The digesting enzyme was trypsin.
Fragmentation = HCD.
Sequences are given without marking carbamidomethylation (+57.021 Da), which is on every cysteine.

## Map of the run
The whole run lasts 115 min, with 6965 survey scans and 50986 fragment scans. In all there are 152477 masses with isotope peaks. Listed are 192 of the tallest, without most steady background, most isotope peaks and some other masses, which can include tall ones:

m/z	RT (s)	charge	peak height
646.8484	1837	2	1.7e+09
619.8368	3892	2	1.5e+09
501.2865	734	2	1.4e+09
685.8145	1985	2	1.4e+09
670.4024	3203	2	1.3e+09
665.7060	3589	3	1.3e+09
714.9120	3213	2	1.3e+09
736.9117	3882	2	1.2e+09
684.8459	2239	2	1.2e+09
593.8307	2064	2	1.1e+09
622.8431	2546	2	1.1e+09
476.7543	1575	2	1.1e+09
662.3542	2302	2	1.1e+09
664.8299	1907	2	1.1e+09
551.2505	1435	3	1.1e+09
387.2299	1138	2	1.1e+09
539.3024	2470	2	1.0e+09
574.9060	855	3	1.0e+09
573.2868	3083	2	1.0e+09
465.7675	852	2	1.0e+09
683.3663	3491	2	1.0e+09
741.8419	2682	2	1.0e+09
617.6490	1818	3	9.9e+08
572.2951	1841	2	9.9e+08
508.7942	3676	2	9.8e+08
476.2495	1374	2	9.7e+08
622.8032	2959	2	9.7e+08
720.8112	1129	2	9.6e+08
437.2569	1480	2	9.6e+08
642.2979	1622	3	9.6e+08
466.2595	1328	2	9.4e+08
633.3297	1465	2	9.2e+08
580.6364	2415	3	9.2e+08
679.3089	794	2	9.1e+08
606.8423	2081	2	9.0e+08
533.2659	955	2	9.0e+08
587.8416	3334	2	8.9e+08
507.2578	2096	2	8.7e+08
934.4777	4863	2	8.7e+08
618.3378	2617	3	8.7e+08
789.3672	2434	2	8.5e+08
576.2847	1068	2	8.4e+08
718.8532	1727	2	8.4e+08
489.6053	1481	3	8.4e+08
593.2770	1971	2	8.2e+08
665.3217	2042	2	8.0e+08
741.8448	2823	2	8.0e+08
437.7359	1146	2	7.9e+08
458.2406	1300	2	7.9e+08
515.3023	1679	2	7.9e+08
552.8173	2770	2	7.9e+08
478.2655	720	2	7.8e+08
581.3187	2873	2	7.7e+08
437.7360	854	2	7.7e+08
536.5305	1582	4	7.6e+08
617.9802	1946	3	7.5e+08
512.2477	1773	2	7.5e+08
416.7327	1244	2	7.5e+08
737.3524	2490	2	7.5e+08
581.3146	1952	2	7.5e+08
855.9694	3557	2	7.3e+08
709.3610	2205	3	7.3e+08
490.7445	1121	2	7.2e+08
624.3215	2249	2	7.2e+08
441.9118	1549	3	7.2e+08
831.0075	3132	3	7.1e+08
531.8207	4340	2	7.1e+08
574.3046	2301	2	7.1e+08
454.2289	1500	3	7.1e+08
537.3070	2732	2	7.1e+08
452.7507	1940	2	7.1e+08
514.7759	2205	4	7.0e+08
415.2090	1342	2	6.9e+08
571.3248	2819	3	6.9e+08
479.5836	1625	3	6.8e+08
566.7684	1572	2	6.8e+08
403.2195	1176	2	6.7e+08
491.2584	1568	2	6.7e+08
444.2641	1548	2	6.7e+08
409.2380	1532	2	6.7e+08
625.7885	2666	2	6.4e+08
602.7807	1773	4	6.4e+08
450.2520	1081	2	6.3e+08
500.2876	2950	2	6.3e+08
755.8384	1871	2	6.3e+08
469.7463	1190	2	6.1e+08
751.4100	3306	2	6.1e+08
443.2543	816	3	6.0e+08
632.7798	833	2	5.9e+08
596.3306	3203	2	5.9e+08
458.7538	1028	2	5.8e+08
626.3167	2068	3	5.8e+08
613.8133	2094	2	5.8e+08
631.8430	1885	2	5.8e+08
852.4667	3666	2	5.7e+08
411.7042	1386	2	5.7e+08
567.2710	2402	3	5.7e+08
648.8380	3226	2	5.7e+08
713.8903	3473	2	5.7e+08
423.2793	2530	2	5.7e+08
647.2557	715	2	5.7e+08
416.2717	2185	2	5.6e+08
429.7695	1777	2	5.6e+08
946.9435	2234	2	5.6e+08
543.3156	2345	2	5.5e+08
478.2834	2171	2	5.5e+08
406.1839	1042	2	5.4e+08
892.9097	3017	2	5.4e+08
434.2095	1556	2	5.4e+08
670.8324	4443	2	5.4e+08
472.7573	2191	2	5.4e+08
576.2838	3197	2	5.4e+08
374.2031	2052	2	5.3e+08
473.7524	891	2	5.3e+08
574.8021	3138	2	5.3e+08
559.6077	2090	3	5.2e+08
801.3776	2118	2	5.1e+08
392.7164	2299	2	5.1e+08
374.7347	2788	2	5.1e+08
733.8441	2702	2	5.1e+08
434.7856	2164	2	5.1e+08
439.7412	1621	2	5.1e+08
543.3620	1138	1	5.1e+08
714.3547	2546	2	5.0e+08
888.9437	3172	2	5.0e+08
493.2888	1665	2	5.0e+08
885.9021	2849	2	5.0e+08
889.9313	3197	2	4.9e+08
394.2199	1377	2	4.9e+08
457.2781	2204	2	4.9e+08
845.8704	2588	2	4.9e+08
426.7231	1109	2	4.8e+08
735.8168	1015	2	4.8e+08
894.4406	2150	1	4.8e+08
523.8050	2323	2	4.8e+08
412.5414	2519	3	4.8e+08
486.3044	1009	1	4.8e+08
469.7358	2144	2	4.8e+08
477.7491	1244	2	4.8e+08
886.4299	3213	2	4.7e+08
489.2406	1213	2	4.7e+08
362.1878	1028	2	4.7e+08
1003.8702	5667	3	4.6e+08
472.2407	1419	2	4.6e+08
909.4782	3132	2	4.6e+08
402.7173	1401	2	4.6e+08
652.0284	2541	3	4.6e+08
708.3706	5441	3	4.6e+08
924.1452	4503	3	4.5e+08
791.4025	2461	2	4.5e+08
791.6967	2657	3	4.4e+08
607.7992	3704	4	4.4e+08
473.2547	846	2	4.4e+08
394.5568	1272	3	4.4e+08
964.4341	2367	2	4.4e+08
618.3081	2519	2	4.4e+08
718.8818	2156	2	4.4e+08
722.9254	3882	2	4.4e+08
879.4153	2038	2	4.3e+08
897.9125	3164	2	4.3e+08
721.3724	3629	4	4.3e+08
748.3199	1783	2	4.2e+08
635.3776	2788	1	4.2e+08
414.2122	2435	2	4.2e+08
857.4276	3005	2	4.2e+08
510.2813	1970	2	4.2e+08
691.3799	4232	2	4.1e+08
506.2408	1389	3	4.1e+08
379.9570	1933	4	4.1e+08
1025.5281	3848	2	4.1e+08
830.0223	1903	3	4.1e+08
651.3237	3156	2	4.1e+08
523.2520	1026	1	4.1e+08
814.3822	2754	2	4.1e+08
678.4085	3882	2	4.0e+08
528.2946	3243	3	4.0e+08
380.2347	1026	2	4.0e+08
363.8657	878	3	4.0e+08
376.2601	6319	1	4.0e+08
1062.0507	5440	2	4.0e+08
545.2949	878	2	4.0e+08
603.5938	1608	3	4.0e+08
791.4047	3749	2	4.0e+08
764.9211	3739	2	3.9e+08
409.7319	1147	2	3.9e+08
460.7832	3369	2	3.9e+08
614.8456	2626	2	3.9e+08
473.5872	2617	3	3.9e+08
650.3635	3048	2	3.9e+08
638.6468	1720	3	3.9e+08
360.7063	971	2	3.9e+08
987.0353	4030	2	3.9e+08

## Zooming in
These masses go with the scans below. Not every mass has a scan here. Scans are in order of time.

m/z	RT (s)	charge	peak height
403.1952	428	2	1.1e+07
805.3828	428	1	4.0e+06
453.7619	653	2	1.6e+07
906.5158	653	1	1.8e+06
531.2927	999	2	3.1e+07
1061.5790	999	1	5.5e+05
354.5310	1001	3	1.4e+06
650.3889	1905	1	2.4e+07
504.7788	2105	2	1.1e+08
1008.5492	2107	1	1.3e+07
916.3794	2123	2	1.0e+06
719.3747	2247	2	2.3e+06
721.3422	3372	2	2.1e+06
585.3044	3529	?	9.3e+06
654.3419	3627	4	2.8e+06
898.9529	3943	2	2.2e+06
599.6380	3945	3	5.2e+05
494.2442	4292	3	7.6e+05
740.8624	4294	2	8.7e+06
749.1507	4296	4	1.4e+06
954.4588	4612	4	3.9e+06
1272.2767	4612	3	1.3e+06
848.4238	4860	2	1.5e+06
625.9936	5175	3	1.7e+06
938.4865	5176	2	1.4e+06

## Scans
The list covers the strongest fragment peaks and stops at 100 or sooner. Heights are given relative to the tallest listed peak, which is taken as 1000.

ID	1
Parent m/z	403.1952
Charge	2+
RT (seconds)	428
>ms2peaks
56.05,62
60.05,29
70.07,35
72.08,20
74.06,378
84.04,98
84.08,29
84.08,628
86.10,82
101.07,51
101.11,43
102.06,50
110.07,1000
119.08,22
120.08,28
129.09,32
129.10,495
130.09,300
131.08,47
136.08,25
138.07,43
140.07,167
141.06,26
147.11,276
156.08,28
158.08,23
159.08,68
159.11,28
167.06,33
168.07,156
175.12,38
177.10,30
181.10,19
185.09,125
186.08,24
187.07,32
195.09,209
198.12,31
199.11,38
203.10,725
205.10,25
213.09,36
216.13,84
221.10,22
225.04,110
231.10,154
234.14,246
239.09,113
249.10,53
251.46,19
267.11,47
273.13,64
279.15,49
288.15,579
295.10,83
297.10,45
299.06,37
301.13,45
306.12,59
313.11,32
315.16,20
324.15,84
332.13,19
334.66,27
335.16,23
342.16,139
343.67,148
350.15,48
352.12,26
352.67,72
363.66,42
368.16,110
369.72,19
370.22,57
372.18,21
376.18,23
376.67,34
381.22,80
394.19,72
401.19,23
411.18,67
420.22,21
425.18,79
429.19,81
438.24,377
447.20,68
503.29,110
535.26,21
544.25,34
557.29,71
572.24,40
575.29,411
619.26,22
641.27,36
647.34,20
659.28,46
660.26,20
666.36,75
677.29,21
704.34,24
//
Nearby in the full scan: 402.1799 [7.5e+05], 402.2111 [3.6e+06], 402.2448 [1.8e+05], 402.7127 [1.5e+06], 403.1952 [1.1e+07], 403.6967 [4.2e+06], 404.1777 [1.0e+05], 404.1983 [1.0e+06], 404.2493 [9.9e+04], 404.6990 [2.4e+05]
Proposed peptides:
1) TEHGFSK [confident, 99%]
Fragment matches:
60.05,imm S
74.06,a1
84.04,imm E-H2O
84.08,imm K-NH3
101.11,imm K
102.06,imm E
110.07,imm H
120.08,imm F
129.10,y1-H2O
130.09,y1-NH3
147.11,y1
177.10,internal-GF-CO
195.09,internal-HG
203.10,a2
205.10,internal-GF
213.09,b2-H2O
216.13,y2-H2O
231.10,b2
234.14,y2
249.10,internal-EH-H2O
267.11,internal-EH
279.15,y5-H2O²⁺
288.15,y5²⁺
342.16,internal-HGF
343.67,y6-H2O²⁺
350.15,b3-H2O
352.67,y6²⁺
368.16,b3
381.22,y3
394.19,prec-H2O²⁺
420.22,y4-H2O
425.18,b4
429.19,internal-HGFS
438.24,y4
544.25,a5
557.29,y5-H2O
572.24,b5
575.29,y5
641.27,b6-H2O
659.28,b6
704.34,y6

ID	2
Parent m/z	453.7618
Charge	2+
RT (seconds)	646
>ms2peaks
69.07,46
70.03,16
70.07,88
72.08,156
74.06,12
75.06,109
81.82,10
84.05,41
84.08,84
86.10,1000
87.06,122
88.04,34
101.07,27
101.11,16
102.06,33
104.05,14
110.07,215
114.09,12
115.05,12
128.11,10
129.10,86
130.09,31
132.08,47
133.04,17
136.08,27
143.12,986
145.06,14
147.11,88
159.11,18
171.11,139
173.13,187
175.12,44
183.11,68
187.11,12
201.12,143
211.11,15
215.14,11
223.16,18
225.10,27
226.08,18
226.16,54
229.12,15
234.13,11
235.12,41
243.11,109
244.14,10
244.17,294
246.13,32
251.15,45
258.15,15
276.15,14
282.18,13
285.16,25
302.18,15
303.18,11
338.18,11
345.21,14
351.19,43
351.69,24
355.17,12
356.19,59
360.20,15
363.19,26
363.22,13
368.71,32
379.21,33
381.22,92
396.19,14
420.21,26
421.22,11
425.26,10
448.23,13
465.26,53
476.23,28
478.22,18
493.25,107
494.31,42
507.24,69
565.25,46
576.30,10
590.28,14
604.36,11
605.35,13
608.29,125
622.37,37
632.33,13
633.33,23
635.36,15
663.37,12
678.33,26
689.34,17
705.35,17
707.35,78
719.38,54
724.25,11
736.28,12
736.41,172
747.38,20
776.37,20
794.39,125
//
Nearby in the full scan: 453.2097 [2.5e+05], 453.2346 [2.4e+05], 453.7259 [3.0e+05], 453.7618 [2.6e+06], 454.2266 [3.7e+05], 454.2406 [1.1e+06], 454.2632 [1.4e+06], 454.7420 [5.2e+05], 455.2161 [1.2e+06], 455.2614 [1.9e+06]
Proposed peptides:
1) GINQLHPK [confident, 99%]
Fragment matches:
70.07,imm P
84.05,imm Q-NH3
84.08,imm K-NH3
86.10,imm L/I
87.06,imm N
101.07,imm Q
101.11,imm K
110.07,imm H
129.10,y1-H2O
130.09,y1-NH3
143.12,a2
147.11,y1
171.11,b2
223.16,internal-LH-CO
226.16,y2-H2O
235.12,internal-HP
243.11,internal-NQ
244.17,y2
251.15,internal-LH
285.16,b3
303.18,y5-NH3²⁺
356.19,internal-INQ
360.20,y6-NH3²⁺
368.71,y6²⁺
379.21,internal-QLH
381.22,y3
396.19,b4-NH3
493.25,internal-NQLH
494.31,y4
605.35,y5-NH3
622.37,y5
719.38,y6-NH3
736.41,y6

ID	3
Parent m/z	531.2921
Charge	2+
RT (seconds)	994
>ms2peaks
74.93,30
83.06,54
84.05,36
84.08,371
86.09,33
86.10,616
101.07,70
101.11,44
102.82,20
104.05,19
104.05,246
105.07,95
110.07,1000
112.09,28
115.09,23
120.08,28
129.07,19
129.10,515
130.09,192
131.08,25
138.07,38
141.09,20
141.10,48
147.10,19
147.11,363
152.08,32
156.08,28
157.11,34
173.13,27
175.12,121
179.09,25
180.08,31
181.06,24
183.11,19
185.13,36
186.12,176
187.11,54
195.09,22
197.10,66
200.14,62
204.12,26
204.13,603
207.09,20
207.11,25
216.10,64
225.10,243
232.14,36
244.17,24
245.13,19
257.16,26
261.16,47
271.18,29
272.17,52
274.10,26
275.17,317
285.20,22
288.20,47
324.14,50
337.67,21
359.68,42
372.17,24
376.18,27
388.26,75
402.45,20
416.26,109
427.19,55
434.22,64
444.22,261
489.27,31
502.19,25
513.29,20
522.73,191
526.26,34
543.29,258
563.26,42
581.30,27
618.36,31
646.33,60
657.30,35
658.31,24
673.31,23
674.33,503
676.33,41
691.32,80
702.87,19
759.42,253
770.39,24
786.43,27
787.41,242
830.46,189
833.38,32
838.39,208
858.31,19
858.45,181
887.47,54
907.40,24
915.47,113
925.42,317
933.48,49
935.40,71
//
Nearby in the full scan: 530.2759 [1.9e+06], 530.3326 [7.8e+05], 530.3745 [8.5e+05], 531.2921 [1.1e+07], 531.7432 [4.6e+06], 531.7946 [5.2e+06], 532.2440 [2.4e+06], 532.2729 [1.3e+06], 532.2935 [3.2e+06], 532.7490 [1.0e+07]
Proposed peptides:
1) RATDVMLAGK [probable, 90%]
2) RATDVMIAGK [unlikely, 5%]
These differ only by I and L, which have the same mass.
Fragment matches, assuming the first:
84.08,imm K-NH3
86.10,imm L/I
101.07,internal-AG-CO
101.11,imm K
104.05,imm M
112.09,imm R-NH3
129.07,internal-AG
129.10,y1-H2O
130.09,y1-NH3
147.11,y1
185.13,internal-LA
186.12,y2-H2O
187.11,y2-NH3
204.13,y2
245.13,internal-ML
257.16,y3-H2O
275.17,y3
337.67,b6²⁺
388.26,y4
427.19,b4-NH3
444.22,b4
526.26,b5-NH3
543.29,b5
618.36,y6
646.33,a6
657.30,b6-NH3
674.33,b6
759.42,a7
770.39,b7-NH3
787.41,b7
830.46,a8
858.45,b8
887.47,y9-H2O
915.47,b9
Likely also present: HSFQEAMGR, 2+, precursor 531.74. Ions: y1 175.12, b2 225.10, y2 232.14, b3 372.17, y4 434.22, y5 563.26, y6 691.32, y7 838.39, y8 925.42

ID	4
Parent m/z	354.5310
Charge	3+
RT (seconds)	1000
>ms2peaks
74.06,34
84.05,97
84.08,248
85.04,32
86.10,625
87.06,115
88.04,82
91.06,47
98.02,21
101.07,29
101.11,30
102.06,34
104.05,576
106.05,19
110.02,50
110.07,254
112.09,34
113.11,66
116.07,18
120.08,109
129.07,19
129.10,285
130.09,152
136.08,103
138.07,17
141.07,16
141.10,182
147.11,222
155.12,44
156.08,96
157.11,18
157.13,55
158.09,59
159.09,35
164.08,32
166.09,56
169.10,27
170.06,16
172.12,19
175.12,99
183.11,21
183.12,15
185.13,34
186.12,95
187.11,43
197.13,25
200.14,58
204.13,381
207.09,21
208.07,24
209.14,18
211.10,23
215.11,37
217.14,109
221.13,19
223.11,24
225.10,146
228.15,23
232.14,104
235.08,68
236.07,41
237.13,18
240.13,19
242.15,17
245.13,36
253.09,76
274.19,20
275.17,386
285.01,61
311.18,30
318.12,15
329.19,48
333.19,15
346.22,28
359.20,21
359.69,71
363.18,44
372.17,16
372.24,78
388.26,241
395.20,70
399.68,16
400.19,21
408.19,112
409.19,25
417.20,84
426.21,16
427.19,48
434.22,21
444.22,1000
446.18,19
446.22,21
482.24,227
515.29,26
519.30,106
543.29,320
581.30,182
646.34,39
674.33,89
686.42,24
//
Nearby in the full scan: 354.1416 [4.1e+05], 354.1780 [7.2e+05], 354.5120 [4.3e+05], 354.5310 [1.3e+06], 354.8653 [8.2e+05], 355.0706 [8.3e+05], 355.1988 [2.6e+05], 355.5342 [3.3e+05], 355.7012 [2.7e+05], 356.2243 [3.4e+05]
Same neutral mass as scan 3, in a different charge state and at about the same time. The peaks in common include scan 3's b4, b5, b6, y1, y2, y3 and y4.
Proposed peptides:
1) RATDVMLAGK [probable, 90%]
2) RATDVMIAGK [unlikely, 5%]
These differ only by I and L, which have the same mass.
Fragment matches, assuming the first:
74.06,y1²⁺
84.08,imm K-NH3
86.10,imm L/I
88.04,imm D
101.07,internal-AG-CO
101.11,imm K
104.05,imm M
112.09,imm R-NH3
129.07,internal-AG
129.10,y1-H2O
130.09,y1-NH3
147.11,y1
157.13,internal-LA-CO
185.13,internal-LA
186.12,y2-H2O
187.11,y2-NH3
204.13,y2
217.14,internal-ML-CO
228.15,b2
242.15,internal-LAG
245.13,internal-ML
275.17,y3
311.18,b3-H2O
329.19,b3
388.26,y4
426.21,b4-H2O
427.19,b4-NH3
444.22,b4
515.29,a5
519.30,y5
543.29,b5
646.34,a6
674.33,b6

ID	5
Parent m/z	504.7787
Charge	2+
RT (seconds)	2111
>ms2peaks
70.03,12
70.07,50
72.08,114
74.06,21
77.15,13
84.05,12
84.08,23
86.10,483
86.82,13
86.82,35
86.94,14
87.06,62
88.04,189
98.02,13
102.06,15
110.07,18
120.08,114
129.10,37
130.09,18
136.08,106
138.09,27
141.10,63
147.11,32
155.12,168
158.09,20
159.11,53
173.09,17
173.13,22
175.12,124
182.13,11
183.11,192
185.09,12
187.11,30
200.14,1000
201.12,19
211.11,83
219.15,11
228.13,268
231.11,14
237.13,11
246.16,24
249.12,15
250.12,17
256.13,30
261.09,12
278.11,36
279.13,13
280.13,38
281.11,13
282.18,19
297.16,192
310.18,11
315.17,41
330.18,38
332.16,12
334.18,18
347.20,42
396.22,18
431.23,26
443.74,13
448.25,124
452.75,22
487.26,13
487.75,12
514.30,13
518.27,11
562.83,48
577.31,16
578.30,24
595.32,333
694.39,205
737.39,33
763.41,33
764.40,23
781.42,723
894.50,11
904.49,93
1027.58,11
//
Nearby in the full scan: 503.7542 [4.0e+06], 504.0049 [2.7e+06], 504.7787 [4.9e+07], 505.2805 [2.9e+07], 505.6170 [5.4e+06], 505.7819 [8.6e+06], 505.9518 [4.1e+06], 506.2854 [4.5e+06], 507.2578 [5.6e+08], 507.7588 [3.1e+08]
Proposed peptides:
1) NLSVFTTAR [confident, 99%]
Fragment matches:
72.08,imm V
74.06,imm T
86.10,imm L/I
87.06,a1
120.08,imm F
158.09,y1-NH3
159.11,internal-SV-CO
173.09,internal-TA
173.13,internal-LS-CO
175.12,y1
183.11,internal-LS-H2O
187.11,internal-SV
200.14,a2
201.12,internal-LS
211.11,b2-NH3
228.13,b2
231.11,internal-FT-H2O
246.16,y2
249.12,internal-FT
297.16,b3-H2O
315.17,b3
330.18,y3-NH3
334.18,internal-SVF
347.20,y3
396.22,b4-H2O
431.23,y4-NH3
448.25,y4
577.31,y5-H2O
578.30,y5-NH3
595.32,y5
694.39,y6
764.40,y7-NH3
781.42,y7
894.50,y8

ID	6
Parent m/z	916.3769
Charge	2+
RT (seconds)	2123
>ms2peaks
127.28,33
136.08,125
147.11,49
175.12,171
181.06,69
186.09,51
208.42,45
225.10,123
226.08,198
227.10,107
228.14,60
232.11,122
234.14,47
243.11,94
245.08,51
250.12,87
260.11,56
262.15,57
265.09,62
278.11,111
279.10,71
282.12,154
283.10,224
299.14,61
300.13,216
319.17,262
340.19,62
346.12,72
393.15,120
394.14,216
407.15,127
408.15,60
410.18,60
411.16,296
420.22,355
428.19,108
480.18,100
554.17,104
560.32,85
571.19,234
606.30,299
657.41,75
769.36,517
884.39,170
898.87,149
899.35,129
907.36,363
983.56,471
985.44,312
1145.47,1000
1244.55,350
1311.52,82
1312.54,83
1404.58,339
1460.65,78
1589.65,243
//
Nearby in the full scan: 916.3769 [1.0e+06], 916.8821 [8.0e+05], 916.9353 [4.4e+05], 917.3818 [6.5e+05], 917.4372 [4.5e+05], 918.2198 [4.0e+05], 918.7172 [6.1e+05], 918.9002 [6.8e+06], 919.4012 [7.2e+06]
Proposed peptides:
1) QNGQCVCTDYWTGSR [confident, 99%]
Fragment matches:
136.08,imm Y
175.12,y1
186.09,internal-GQ
225.10,b2-H2O
226.08,b2-NH3
232.11,internal-CV-CO
243.11,b2
260.11,internal-CV
262.15,y2
282.12,b3-H2O
283.10,b3-NH3
300.13,b3
319.17,y3
346.12,internal-GQC
410.18,b4-H2O
411.16,b4-NH3
420.22,y4
428.19,b4
571.19,b5-NH3
606.30,y5
769.36,y6
884.39,y7
907.36,prec-H2O²⁺
985.44,y8
1145.47,y9
1244.55,y10
1404.58,y11
1589.65,y13

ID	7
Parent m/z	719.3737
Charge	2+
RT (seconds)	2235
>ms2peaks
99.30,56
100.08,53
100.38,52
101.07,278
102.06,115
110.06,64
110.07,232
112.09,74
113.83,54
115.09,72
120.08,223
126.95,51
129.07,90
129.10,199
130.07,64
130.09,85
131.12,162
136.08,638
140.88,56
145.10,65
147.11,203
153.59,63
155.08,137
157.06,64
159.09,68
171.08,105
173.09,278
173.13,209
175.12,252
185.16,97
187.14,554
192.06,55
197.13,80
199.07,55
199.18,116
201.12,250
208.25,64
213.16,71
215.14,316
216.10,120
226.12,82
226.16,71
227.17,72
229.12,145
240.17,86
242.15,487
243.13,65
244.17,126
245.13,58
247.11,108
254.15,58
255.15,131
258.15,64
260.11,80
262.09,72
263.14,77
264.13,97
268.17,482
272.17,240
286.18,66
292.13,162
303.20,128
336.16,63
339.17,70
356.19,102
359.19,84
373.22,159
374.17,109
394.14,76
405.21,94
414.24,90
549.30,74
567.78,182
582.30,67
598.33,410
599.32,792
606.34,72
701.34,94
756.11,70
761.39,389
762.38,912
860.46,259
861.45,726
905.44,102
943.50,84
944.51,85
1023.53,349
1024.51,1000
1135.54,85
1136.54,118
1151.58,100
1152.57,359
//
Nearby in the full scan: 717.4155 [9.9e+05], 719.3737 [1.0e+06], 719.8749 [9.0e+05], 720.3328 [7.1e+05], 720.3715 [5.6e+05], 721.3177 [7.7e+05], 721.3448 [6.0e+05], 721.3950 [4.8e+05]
Proposed peptides: not identified

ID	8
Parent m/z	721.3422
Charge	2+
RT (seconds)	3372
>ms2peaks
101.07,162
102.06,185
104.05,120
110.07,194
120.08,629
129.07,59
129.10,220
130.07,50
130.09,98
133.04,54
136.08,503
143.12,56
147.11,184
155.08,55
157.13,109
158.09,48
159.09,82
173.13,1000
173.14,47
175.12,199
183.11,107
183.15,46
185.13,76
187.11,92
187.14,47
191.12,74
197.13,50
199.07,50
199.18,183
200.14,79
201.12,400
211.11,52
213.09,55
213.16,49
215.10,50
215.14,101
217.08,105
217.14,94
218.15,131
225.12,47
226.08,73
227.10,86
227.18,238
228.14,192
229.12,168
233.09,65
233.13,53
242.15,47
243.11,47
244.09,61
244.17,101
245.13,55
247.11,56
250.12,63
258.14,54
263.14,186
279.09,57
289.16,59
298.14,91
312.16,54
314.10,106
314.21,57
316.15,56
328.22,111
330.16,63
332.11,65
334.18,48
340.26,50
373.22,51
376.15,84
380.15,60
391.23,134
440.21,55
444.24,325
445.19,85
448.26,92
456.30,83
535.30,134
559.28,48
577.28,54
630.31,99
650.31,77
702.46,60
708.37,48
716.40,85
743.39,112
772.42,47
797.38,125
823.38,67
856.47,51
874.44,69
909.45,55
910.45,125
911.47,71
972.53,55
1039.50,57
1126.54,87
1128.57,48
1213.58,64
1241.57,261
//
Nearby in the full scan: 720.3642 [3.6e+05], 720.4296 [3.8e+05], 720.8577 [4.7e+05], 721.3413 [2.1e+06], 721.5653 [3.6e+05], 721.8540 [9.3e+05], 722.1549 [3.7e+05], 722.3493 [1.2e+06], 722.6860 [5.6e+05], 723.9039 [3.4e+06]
Proposed peptides:
1) TVDSELFDSGPFK [probable, 90%]
Fragment matches:
102.06,imm E
120.08,imm F
129.10,y1-H2O
130.09,y1-NH3
147.11,y1
173.13,a2
183.11,b2-H2O
201.12,b2
298.14,b3-H2O
312.16,internal-SEL-H2O
314.10,internal-DSE-H2O
316.15,b3
330.16,internal-SEL
332.11,internal-DSE
391.23,y3
445.19,internal-DSEL
448.26,y4
535.30,y5
650.31,y6
797.38,y7
910.45,y8
1039.50,y9
1126.54,y10
1241.57,y11

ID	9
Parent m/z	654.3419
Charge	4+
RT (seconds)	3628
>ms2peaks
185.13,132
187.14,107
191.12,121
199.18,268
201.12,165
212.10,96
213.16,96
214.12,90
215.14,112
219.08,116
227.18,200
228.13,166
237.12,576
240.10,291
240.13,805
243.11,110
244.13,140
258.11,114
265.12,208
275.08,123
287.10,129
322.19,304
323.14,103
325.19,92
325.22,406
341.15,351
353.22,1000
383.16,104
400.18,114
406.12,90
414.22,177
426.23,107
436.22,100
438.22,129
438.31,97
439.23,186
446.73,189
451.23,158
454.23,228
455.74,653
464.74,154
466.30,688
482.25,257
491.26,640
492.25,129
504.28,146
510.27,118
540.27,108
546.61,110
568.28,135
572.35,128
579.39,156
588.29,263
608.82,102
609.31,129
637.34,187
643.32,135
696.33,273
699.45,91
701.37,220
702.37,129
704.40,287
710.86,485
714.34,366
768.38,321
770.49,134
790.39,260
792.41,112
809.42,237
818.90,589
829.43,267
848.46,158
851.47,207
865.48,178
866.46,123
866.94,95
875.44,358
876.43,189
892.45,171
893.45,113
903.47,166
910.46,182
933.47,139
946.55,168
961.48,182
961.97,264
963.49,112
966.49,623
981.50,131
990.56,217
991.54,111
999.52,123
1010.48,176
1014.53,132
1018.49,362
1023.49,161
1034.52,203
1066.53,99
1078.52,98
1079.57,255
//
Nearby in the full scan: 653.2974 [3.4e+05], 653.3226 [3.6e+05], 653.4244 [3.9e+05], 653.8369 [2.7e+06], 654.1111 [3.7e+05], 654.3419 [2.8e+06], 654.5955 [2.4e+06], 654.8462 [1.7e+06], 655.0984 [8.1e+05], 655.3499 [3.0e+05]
Proposed peptides:
1) PAALIINGDLTDFGHLHQLHEFR [confident, 99%]
Fragment matches:
240.13,b3
287.10,internal-NGD
322.19,y2
325.22,a4
353.22,b4
400.18,internal-INGD
438.31,a5
451.23,y3
466.30,b5
579.39,b6
588.29,y4
608.82,y9²⁺
637.34,y10²⁺
701.37,y5
710.86,y11²⁺
768.38,y12²⁺
792.41,y20³⁺
818.90,y13²⁺
829.43,y6
848.46,b9-NH3
865.48,b9
866.94,y14-NH3²⁺
875.44,y14²⁺
961.48,y16²⁺
966.49,y7
1018.49,y17²⁺
1066.53,y18-NH3²⁺
1079.57,y8

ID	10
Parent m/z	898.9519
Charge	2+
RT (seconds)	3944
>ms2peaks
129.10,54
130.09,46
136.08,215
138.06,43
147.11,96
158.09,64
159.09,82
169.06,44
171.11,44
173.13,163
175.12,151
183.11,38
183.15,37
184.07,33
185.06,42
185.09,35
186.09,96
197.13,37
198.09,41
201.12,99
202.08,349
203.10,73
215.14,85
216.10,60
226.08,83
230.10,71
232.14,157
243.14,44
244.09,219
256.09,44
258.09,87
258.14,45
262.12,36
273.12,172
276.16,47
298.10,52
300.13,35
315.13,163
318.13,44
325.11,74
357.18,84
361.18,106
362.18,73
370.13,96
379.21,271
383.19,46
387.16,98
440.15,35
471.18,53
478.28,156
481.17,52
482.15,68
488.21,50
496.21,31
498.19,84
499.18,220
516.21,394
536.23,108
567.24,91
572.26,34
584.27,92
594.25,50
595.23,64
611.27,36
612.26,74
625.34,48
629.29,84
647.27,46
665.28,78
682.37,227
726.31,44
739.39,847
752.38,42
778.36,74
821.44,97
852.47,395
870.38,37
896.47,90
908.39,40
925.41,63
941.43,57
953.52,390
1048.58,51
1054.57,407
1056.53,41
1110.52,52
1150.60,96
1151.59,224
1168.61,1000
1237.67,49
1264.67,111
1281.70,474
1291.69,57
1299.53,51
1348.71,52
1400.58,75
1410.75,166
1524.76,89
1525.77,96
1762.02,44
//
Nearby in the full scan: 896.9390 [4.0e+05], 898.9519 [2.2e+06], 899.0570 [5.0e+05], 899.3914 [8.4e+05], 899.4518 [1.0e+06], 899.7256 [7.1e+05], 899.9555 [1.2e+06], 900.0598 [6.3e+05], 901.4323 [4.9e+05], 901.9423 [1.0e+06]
Proposed peptides:
1) SNANEINTTIGGFVFGR [confident, 99%]
Fragment matches:
158.09,y1-NH3
171.11,internal-IG
175.12,y1
184.07,b2-H2O
185.06,b2-NH3
185.09,internal-TT-H2O
186.09,internal-NA
197.13,internal-TI-H2O
198.09,internal-NT-H2O
202.08,b2
203.10,internal-TT
215.14,internal-TI
216.10,internal-NT
226.08,internal-NE-H2O
232.14,y2
243.14,internal-EI
244.09,internal-NE
256.09,b3-NH3
262.12,internal-GGF
273.12,b3
315.13,internal-ANE
357.18,internal-NEI
361.18,internal-GGFV
362.18,y3-NH3
370.13,b4-NH3
379.21,y3
387.16,b4
478.28,y4
488.21,a5
498.19,b5-H2O
499.18,b5-NH3
516.21,b5
612.26,b6-NH3
625.34,y5
629.29,b6
682.37,y6
726.31,b7-NH3
739.39,y7
852.47,y8
953.52,y9
1054.57,y10
1150.60,y11-H2O
1151.59,y11-NH3
1168.61,y11
1264.67,y12-NH3
1281.70,y12
1410.75,y13

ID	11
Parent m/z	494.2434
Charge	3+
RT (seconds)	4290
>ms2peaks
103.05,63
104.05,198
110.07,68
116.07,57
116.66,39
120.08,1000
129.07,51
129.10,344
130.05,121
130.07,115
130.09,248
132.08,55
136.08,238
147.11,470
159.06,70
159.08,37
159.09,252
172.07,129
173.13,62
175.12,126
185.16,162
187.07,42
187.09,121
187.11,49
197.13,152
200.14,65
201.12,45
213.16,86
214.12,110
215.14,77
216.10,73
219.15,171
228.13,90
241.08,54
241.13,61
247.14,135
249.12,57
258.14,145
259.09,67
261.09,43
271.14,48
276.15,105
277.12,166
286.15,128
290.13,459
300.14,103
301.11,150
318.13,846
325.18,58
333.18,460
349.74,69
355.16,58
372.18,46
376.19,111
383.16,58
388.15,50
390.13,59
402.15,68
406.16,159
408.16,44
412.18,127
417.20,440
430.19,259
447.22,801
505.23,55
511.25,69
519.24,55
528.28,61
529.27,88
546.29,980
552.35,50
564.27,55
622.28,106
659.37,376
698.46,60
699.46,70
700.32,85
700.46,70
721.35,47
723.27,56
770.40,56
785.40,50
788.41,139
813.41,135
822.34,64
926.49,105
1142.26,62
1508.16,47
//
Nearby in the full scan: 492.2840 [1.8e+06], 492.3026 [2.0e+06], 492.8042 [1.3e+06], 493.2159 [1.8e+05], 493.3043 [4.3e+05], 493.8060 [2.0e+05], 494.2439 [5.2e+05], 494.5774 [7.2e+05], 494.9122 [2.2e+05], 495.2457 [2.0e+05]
Proposed peptides:
1) MWVFEEIVNGEK [confident, 99%]
Fragment matches:
104.05,imm M
120.08,imm F
129.10,y1-H2O
130.09,y1-NH3
147.11,y1
159.09,imm W
172.07,internal-NG
185.16,internal-IV-CO
187.07,internal-GE
213.16,internal-IV
214.12,internal-VN
219.15,internal-VF-CO
241.08,internal-EE-H2O
247.14,internal-VF
249.12,internal-FE-CO
258.14,y2-H2O
259.09,internal-EE
271.14,internal-VNG
276.15,y2
277.12,internal-FE
286.15,internal-WV
290.13,a2
301.11,internal-NGE
318.13,b2
333.18,y3
376.19,internal-VFE
388.15,internal-FEE-H2O
406.16,internal-FEE
417.20,b3
430.19,y4-NH3
447.22,y4
505.23,internal-VFEE
519.24,internal-FEEI
528.28,y5-H2O
529.27,y5-NH3
546.29,y5
564.27,b4
659.37,y6
770.40,y7-H2O
788.41,y7
822.34,b6

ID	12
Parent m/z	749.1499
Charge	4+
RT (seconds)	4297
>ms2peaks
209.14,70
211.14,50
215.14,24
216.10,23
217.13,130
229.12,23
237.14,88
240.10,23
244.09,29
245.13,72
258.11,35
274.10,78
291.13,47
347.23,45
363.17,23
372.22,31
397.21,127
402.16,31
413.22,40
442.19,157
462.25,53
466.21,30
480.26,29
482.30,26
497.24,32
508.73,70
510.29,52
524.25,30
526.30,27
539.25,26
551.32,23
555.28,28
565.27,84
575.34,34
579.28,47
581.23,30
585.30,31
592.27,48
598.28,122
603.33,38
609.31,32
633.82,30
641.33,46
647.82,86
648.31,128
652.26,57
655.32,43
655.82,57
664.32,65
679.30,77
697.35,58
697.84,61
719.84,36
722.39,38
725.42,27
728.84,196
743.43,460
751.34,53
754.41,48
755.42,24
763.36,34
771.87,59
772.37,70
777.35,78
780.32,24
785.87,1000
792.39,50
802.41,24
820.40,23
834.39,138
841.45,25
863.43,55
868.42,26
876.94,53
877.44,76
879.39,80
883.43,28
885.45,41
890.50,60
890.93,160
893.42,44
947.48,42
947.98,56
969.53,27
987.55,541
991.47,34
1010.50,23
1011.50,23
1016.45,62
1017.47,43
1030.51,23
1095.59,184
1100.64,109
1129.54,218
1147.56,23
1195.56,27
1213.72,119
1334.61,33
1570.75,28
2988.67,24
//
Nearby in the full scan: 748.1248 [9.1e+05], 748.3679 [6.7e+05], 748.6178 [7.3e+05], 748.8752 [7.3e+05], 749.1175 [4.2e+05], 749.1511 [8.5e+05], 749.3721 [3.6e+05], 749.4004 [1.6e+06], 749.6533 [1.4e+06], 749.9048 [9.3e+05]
Proposed peptides:
1) HVNDDAVQHLPTENPIILPFPAIDLSK [confident, 99%]
Fragment matches:
209.14,a2
211.14,internal-LP
216.10,internal-EN-CO
217.13,internal-PF-CO
229.12,internal-ID
237.14,b2
244.09,internal-EN
245.13,internal-PF
347.23,y3
372.22,y7²⁺
397.21,internal-PAID
413.22,internal-PFPA
442.19,internal-PTEN
462.25,y4
466.21,b4
508.73,b9²⁺
510.29,internal-PAIDL
524.25,b14³⁺
526.30,internal-PFPAI
539.25,internal-PTENP
565.27,b10²⁺
575.34,y5
581.23,b5
641.33,internal-PFPAID
652.26,b6
655.32,b12-H2O²⁺
655.82,b12-NH3²⁺
664.32,b12²⁺
719.84,b13-H2O²⁺
725.42,y7-H2O
728.84,b13²⁺
743.43,y7
751.34,b7
777.35,b14-NH3²⁺
785.87,b14²⁺
834.39,b15²⁺
879.39,b8
890.50,y8
890.93,b16²⁺
947.48,b17²⁺
947.98,b17²⁺ iso1
969.53,y9-H2O
987.55,y9
1016.45,b9
1100.64,y10
1129.54,b10
1213.72,y11
1570.75,b14

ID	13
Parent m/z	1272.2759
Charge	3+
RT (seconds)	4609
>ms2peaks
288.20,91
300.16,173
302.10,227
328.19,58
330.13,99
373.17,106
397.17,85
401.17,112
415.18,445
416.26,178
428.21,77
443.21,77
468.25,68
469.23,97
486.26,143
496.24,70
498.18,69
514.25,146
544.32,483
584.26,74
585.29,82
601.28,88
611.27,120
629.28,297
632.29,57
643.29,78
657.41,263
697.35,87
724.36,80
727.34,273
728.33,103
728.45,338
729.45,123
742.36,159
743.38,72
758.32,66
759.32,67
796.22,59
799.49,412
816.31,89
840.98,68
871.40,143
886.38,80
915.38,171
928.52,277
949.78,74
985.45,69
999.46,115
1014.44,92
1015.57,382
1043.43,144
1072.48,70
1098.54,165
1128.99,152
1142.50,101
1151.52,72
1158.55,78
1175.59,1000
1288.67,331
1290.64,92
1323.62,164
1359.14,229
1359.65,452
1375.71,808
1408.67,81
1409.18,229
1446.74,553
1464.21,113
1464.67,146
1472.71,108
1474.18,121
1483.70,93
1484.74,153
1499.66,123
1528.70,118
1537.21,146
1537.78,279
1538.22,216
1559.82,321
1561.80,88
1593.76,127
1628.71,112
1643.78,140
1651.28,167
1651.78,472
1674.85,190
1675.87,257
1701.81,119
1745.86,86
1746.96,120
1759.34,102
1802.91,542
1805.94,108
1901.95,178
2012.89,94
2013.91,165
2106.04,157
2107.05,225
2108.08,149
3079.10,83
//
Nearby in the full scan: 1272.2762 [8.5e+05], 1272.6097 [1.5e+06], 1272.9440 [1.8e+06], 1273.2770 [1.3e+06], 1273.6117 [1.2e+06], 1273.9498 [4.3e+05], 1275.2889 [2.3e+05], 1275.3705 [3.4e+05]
Proposed peptides:
1) LGEDVDLEQVANECHGFVGADLASLCSEAAIQQIR [confident, 99%]
Fragment matches:
288.20,y2
300.16,b3
302.10,internal-GED
330.13,internal-DVD
397.17,b4-H2O
401.17,internal-GEDV
415.18,b4
416.26,y3
428.21,internal-EQVA
443.21,internal-DVDL
496.24,b5-H2O
514.25,b5
544.32,y4
611.27,b6-H2O
629.28,b6
657.41,y5
724.36,b7-H2O
728.45,y6
742.36,b7
799.49,y7
871.40,b8
928.52,y8
999.46,b9
1015.57,y9
1098.54,b10
1158.55,y10-NH3
1175.59,y10
1288.67,y11
1323.62,y24²⁺
1359.14,y25²⁺
1359.65,y25²⁺ iso1
1375.71,y12
1408.67,y26²⁺
1446.74,y13
1464.21,y27-NH3²⁺
1472.71,y27²⁺
1499.66,b28-H2O²⁺
1528.70,y28-NH3²⁺
1537.21,y28²⁺
1559.82,y14
1593.76,y29²⁺
1651.28,y30²⁺
1651.78,y30²⁺ iso1
1674.85,y15
1745.86,y16
1802.91,y17
1901.95,y18
2012.89,b18
2013.91,b18 iso1
2106.04,y20
2107.05,y20 iso1

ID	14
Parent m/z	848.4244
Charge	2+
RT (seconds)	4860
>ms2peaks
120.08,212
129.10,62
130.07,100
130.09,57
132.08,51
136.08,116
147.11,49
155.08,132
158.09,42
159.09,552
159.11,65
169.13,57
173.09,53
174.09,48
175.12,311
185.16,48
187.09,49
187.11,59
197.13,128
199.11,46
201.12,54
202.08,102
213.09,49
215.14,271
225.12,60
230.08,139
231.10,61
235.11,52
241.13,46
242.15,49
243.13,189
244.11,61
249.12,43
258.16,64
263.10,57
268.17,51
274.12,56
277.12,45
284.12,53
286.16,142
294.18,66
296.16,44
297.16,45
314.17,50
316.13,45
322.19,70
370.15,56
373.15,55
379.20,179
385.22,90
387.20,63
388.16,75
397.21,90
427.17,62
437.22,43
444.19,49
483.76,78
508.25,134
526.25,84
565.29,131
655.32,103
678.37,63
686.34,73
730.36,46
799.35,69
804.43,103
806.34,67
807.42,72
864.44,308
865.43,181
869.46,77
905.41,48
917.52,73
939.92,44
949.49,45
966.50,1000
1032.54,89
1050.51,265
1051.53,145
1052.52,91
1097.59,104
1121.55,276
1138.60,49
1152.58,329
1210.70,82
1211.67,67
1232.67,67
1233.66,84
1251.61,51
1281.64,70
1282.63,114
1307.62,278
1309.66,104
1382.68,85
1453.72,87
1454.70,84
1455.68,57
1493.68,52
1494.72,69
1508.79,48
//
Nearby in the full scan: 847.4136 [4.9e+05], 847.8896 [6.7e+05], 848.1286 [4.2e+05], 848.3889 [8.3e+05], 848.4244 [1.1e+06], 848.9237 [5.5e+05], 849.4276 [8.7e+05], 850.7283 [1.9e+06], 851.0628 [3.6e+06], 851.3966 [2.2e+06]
Proposed peptides:
1) ELATEWPTLFAFDR [confident, 99%]
Fragment matches:
120.08,imm F
158.09,y1-NH3
159.09,imm W
175.12,y1
215.14,a2
225.12,b2-H2O
243.13,b2
296.16,b3-H2O
314.17,b3
397.21,b4-H2O
437.22,y3
483.76,y8²⁺
508.25,y4
526.25,b5-H2O
655.32,y5
869.46,y7
949.49,y8-NH3
966.50,y8
1152.58,y9
1281.64,y10
1382.68,y11
1453.72,y12
Likely also present: NSWGEAWGELGWFR, 2+, precursor 847.89. Ions: b2 202.08, y2 322.19, y4 565.29, y5 678.37, y6 807.42, y7 864.44, y11 1307.62

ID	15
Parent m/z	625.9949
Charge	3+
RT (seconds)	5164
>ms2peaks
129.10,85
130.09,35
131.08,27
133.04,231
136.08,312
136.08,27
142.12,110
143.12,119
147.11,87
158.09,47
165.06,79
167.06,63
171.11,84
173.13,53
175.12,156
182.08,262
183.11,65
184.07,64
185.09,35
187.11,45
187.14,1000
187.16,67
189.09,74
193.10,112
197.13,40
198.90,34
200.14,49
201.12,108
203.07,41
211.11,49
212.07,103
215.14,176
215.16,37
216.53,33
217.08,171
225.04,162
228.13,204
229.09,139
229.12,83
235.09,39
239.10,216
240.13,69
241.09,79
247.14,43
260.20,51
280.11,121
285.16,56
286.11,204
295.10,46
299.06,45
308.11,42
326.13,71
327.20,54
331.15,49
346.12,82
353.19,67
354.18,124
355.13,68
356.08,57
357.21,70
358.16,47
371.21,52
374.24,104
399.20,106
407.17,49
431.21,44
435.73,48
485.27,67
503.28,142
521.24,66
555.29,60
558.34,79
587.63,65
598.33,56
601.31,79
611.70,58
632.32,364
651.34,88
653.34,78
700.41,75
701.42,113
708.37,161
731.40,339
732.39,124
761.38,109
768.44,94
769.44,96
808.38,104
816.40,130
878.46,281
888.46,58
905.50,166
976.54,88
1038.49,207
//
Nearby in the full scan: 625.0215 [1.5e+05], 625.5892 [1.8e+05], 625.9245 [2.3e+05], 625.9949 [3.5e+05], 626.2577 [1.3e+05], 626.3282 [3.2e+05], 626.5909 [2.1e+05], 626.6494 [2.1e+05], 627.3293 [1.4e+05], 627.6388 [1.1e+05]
Proposed peptides:
1) NNGIVGLGLCFVEENLK [confident, 99%]
Fragment matches:
129.10,y1-H2O
130.09,y1-NH3
133.04,imm C(cam)
147.11,y1
212.07,b2-NH3
228.13,internal-GLG
229.09,b2
260.20,y2
285.16,internal-NGI
286.11,b3
327.20,internal-GIVG
357.21,y3-NH3
358.16,internal-VEE
371.21,a4
374.24,y3
399.20,b4
431.21,y7-NH3²⁺
485.27,y4-H2O
503.28,y4
555.29,b6
632.32,y5
651.34,b7-NH3
708.37,b8-NH3
731.40,y6
878.46,y7
1038.49,y8

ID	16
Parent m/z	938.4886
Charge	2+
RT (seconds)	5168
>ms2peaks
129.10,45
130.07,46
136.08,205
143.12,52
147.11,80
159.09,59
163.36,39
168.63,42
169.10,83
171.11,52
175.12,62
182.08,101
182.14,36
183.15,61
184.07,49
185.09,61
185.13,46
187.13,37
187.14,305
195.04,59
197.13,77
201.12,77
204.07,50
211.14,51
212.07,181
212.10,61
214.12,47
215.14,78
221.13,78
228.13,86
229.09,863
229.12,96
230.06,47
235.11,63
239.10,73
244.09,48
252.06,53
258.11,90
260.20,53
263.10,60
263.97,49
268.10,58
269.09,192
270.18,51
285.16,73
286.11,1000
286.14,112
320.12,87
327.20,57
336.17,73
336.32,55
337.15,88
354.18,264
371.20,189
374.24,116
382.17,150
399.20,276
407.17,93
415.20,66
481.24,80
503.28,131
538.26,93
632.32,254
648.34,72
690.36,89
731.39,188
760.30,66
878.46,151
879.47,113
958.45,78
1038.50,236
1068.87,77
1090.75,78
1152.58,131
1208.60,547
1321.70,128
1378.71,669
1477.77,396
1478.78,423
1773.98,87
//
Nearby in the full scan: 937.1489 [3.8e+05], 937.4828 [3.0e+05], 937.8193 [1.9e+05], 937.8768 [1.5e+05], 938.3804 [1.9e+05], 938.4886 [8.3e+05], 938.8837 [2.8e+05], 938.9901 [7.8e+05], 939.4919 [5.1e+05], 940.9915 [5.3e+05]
Same neutral mass as scan 15, in a different charge state and at about the same time. Shared peaks include that scan's y1, y2, y3, y4, y5, y6, y7 and y8.
Proposed peptides:
1) NNGIVGLGLCFVEENLK [confident, 99%]
Fragment matches:
129.10,y1-H2O
143.12,internal-GI-CO
147.11,y1
171.11,internal-GI
212.07,b2-NH3
228.13,internal-NL
229.09,b2
260.20,y2
268.10,b3-H2O
269.09,b3-NH3
285.16,internal-NGI
286.11,b3
327.20,internal-GIVG
371.20,a4
374.24,y3
382.17,b4-NH3
399.20,b4
407.17,internal-CFV
481.24,b5-NH3
503.28,y4
538.26,b6-NH3
632.32,y5
731.39,y6
878.46,y7
1038.50,y8
1208.60,y10
1378.71,y12
1477.77,y13
1478.78,y13 iso1

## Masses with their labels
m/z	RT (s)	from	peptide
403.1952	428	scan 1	TEHGFSK
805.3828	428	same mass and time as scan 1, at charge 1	TEHGFSK
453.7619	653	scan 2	GINQLHPK
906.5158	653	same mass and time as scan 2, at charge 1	GINQLHPK
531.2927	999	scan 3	RATDVMLAGK
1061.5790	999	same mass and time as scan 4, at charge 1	RATDVMLAGK
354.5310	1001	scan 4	RATDVMLAGK
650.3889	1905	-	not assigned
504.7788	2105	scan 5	NLSVFTTAR
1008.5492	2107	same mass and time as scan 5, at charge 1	NLSVFTTAR
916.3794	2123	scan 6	QNGQCVCTDYWTGSR
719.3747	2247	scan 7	not assigned
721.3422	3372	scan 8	TVDSELFDSGPFK
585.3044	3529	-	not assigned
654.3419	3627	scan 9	PAALIINGDLTDFGHLHQLHEFR
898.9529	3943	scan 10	SNANEINTTIGGFVFGR
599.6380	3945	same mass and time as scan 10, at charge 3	SNANEINTTIGGFVFGR
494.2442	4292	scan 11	MWVFEEIVNGEK
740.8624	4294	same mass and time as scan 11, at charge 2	MWVFEEIVNGEK
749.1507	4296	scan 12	HVNDDAVQHLPTENPIILPFPAIDLSK
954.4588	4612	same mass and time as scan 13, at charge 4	LGEDVDLEQVANECHGFVGADLASLCSEAAIQQIR
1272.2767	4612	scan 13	LGEDVDLEQVANECHGFVGADLASLCSEAAIQQIR
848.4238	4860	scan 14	ELATEWPTLFAFDR
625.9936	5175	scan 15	NNGIVGLGLCFVEENLK
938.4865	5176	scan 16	NNGIVGLGLCFVEENLK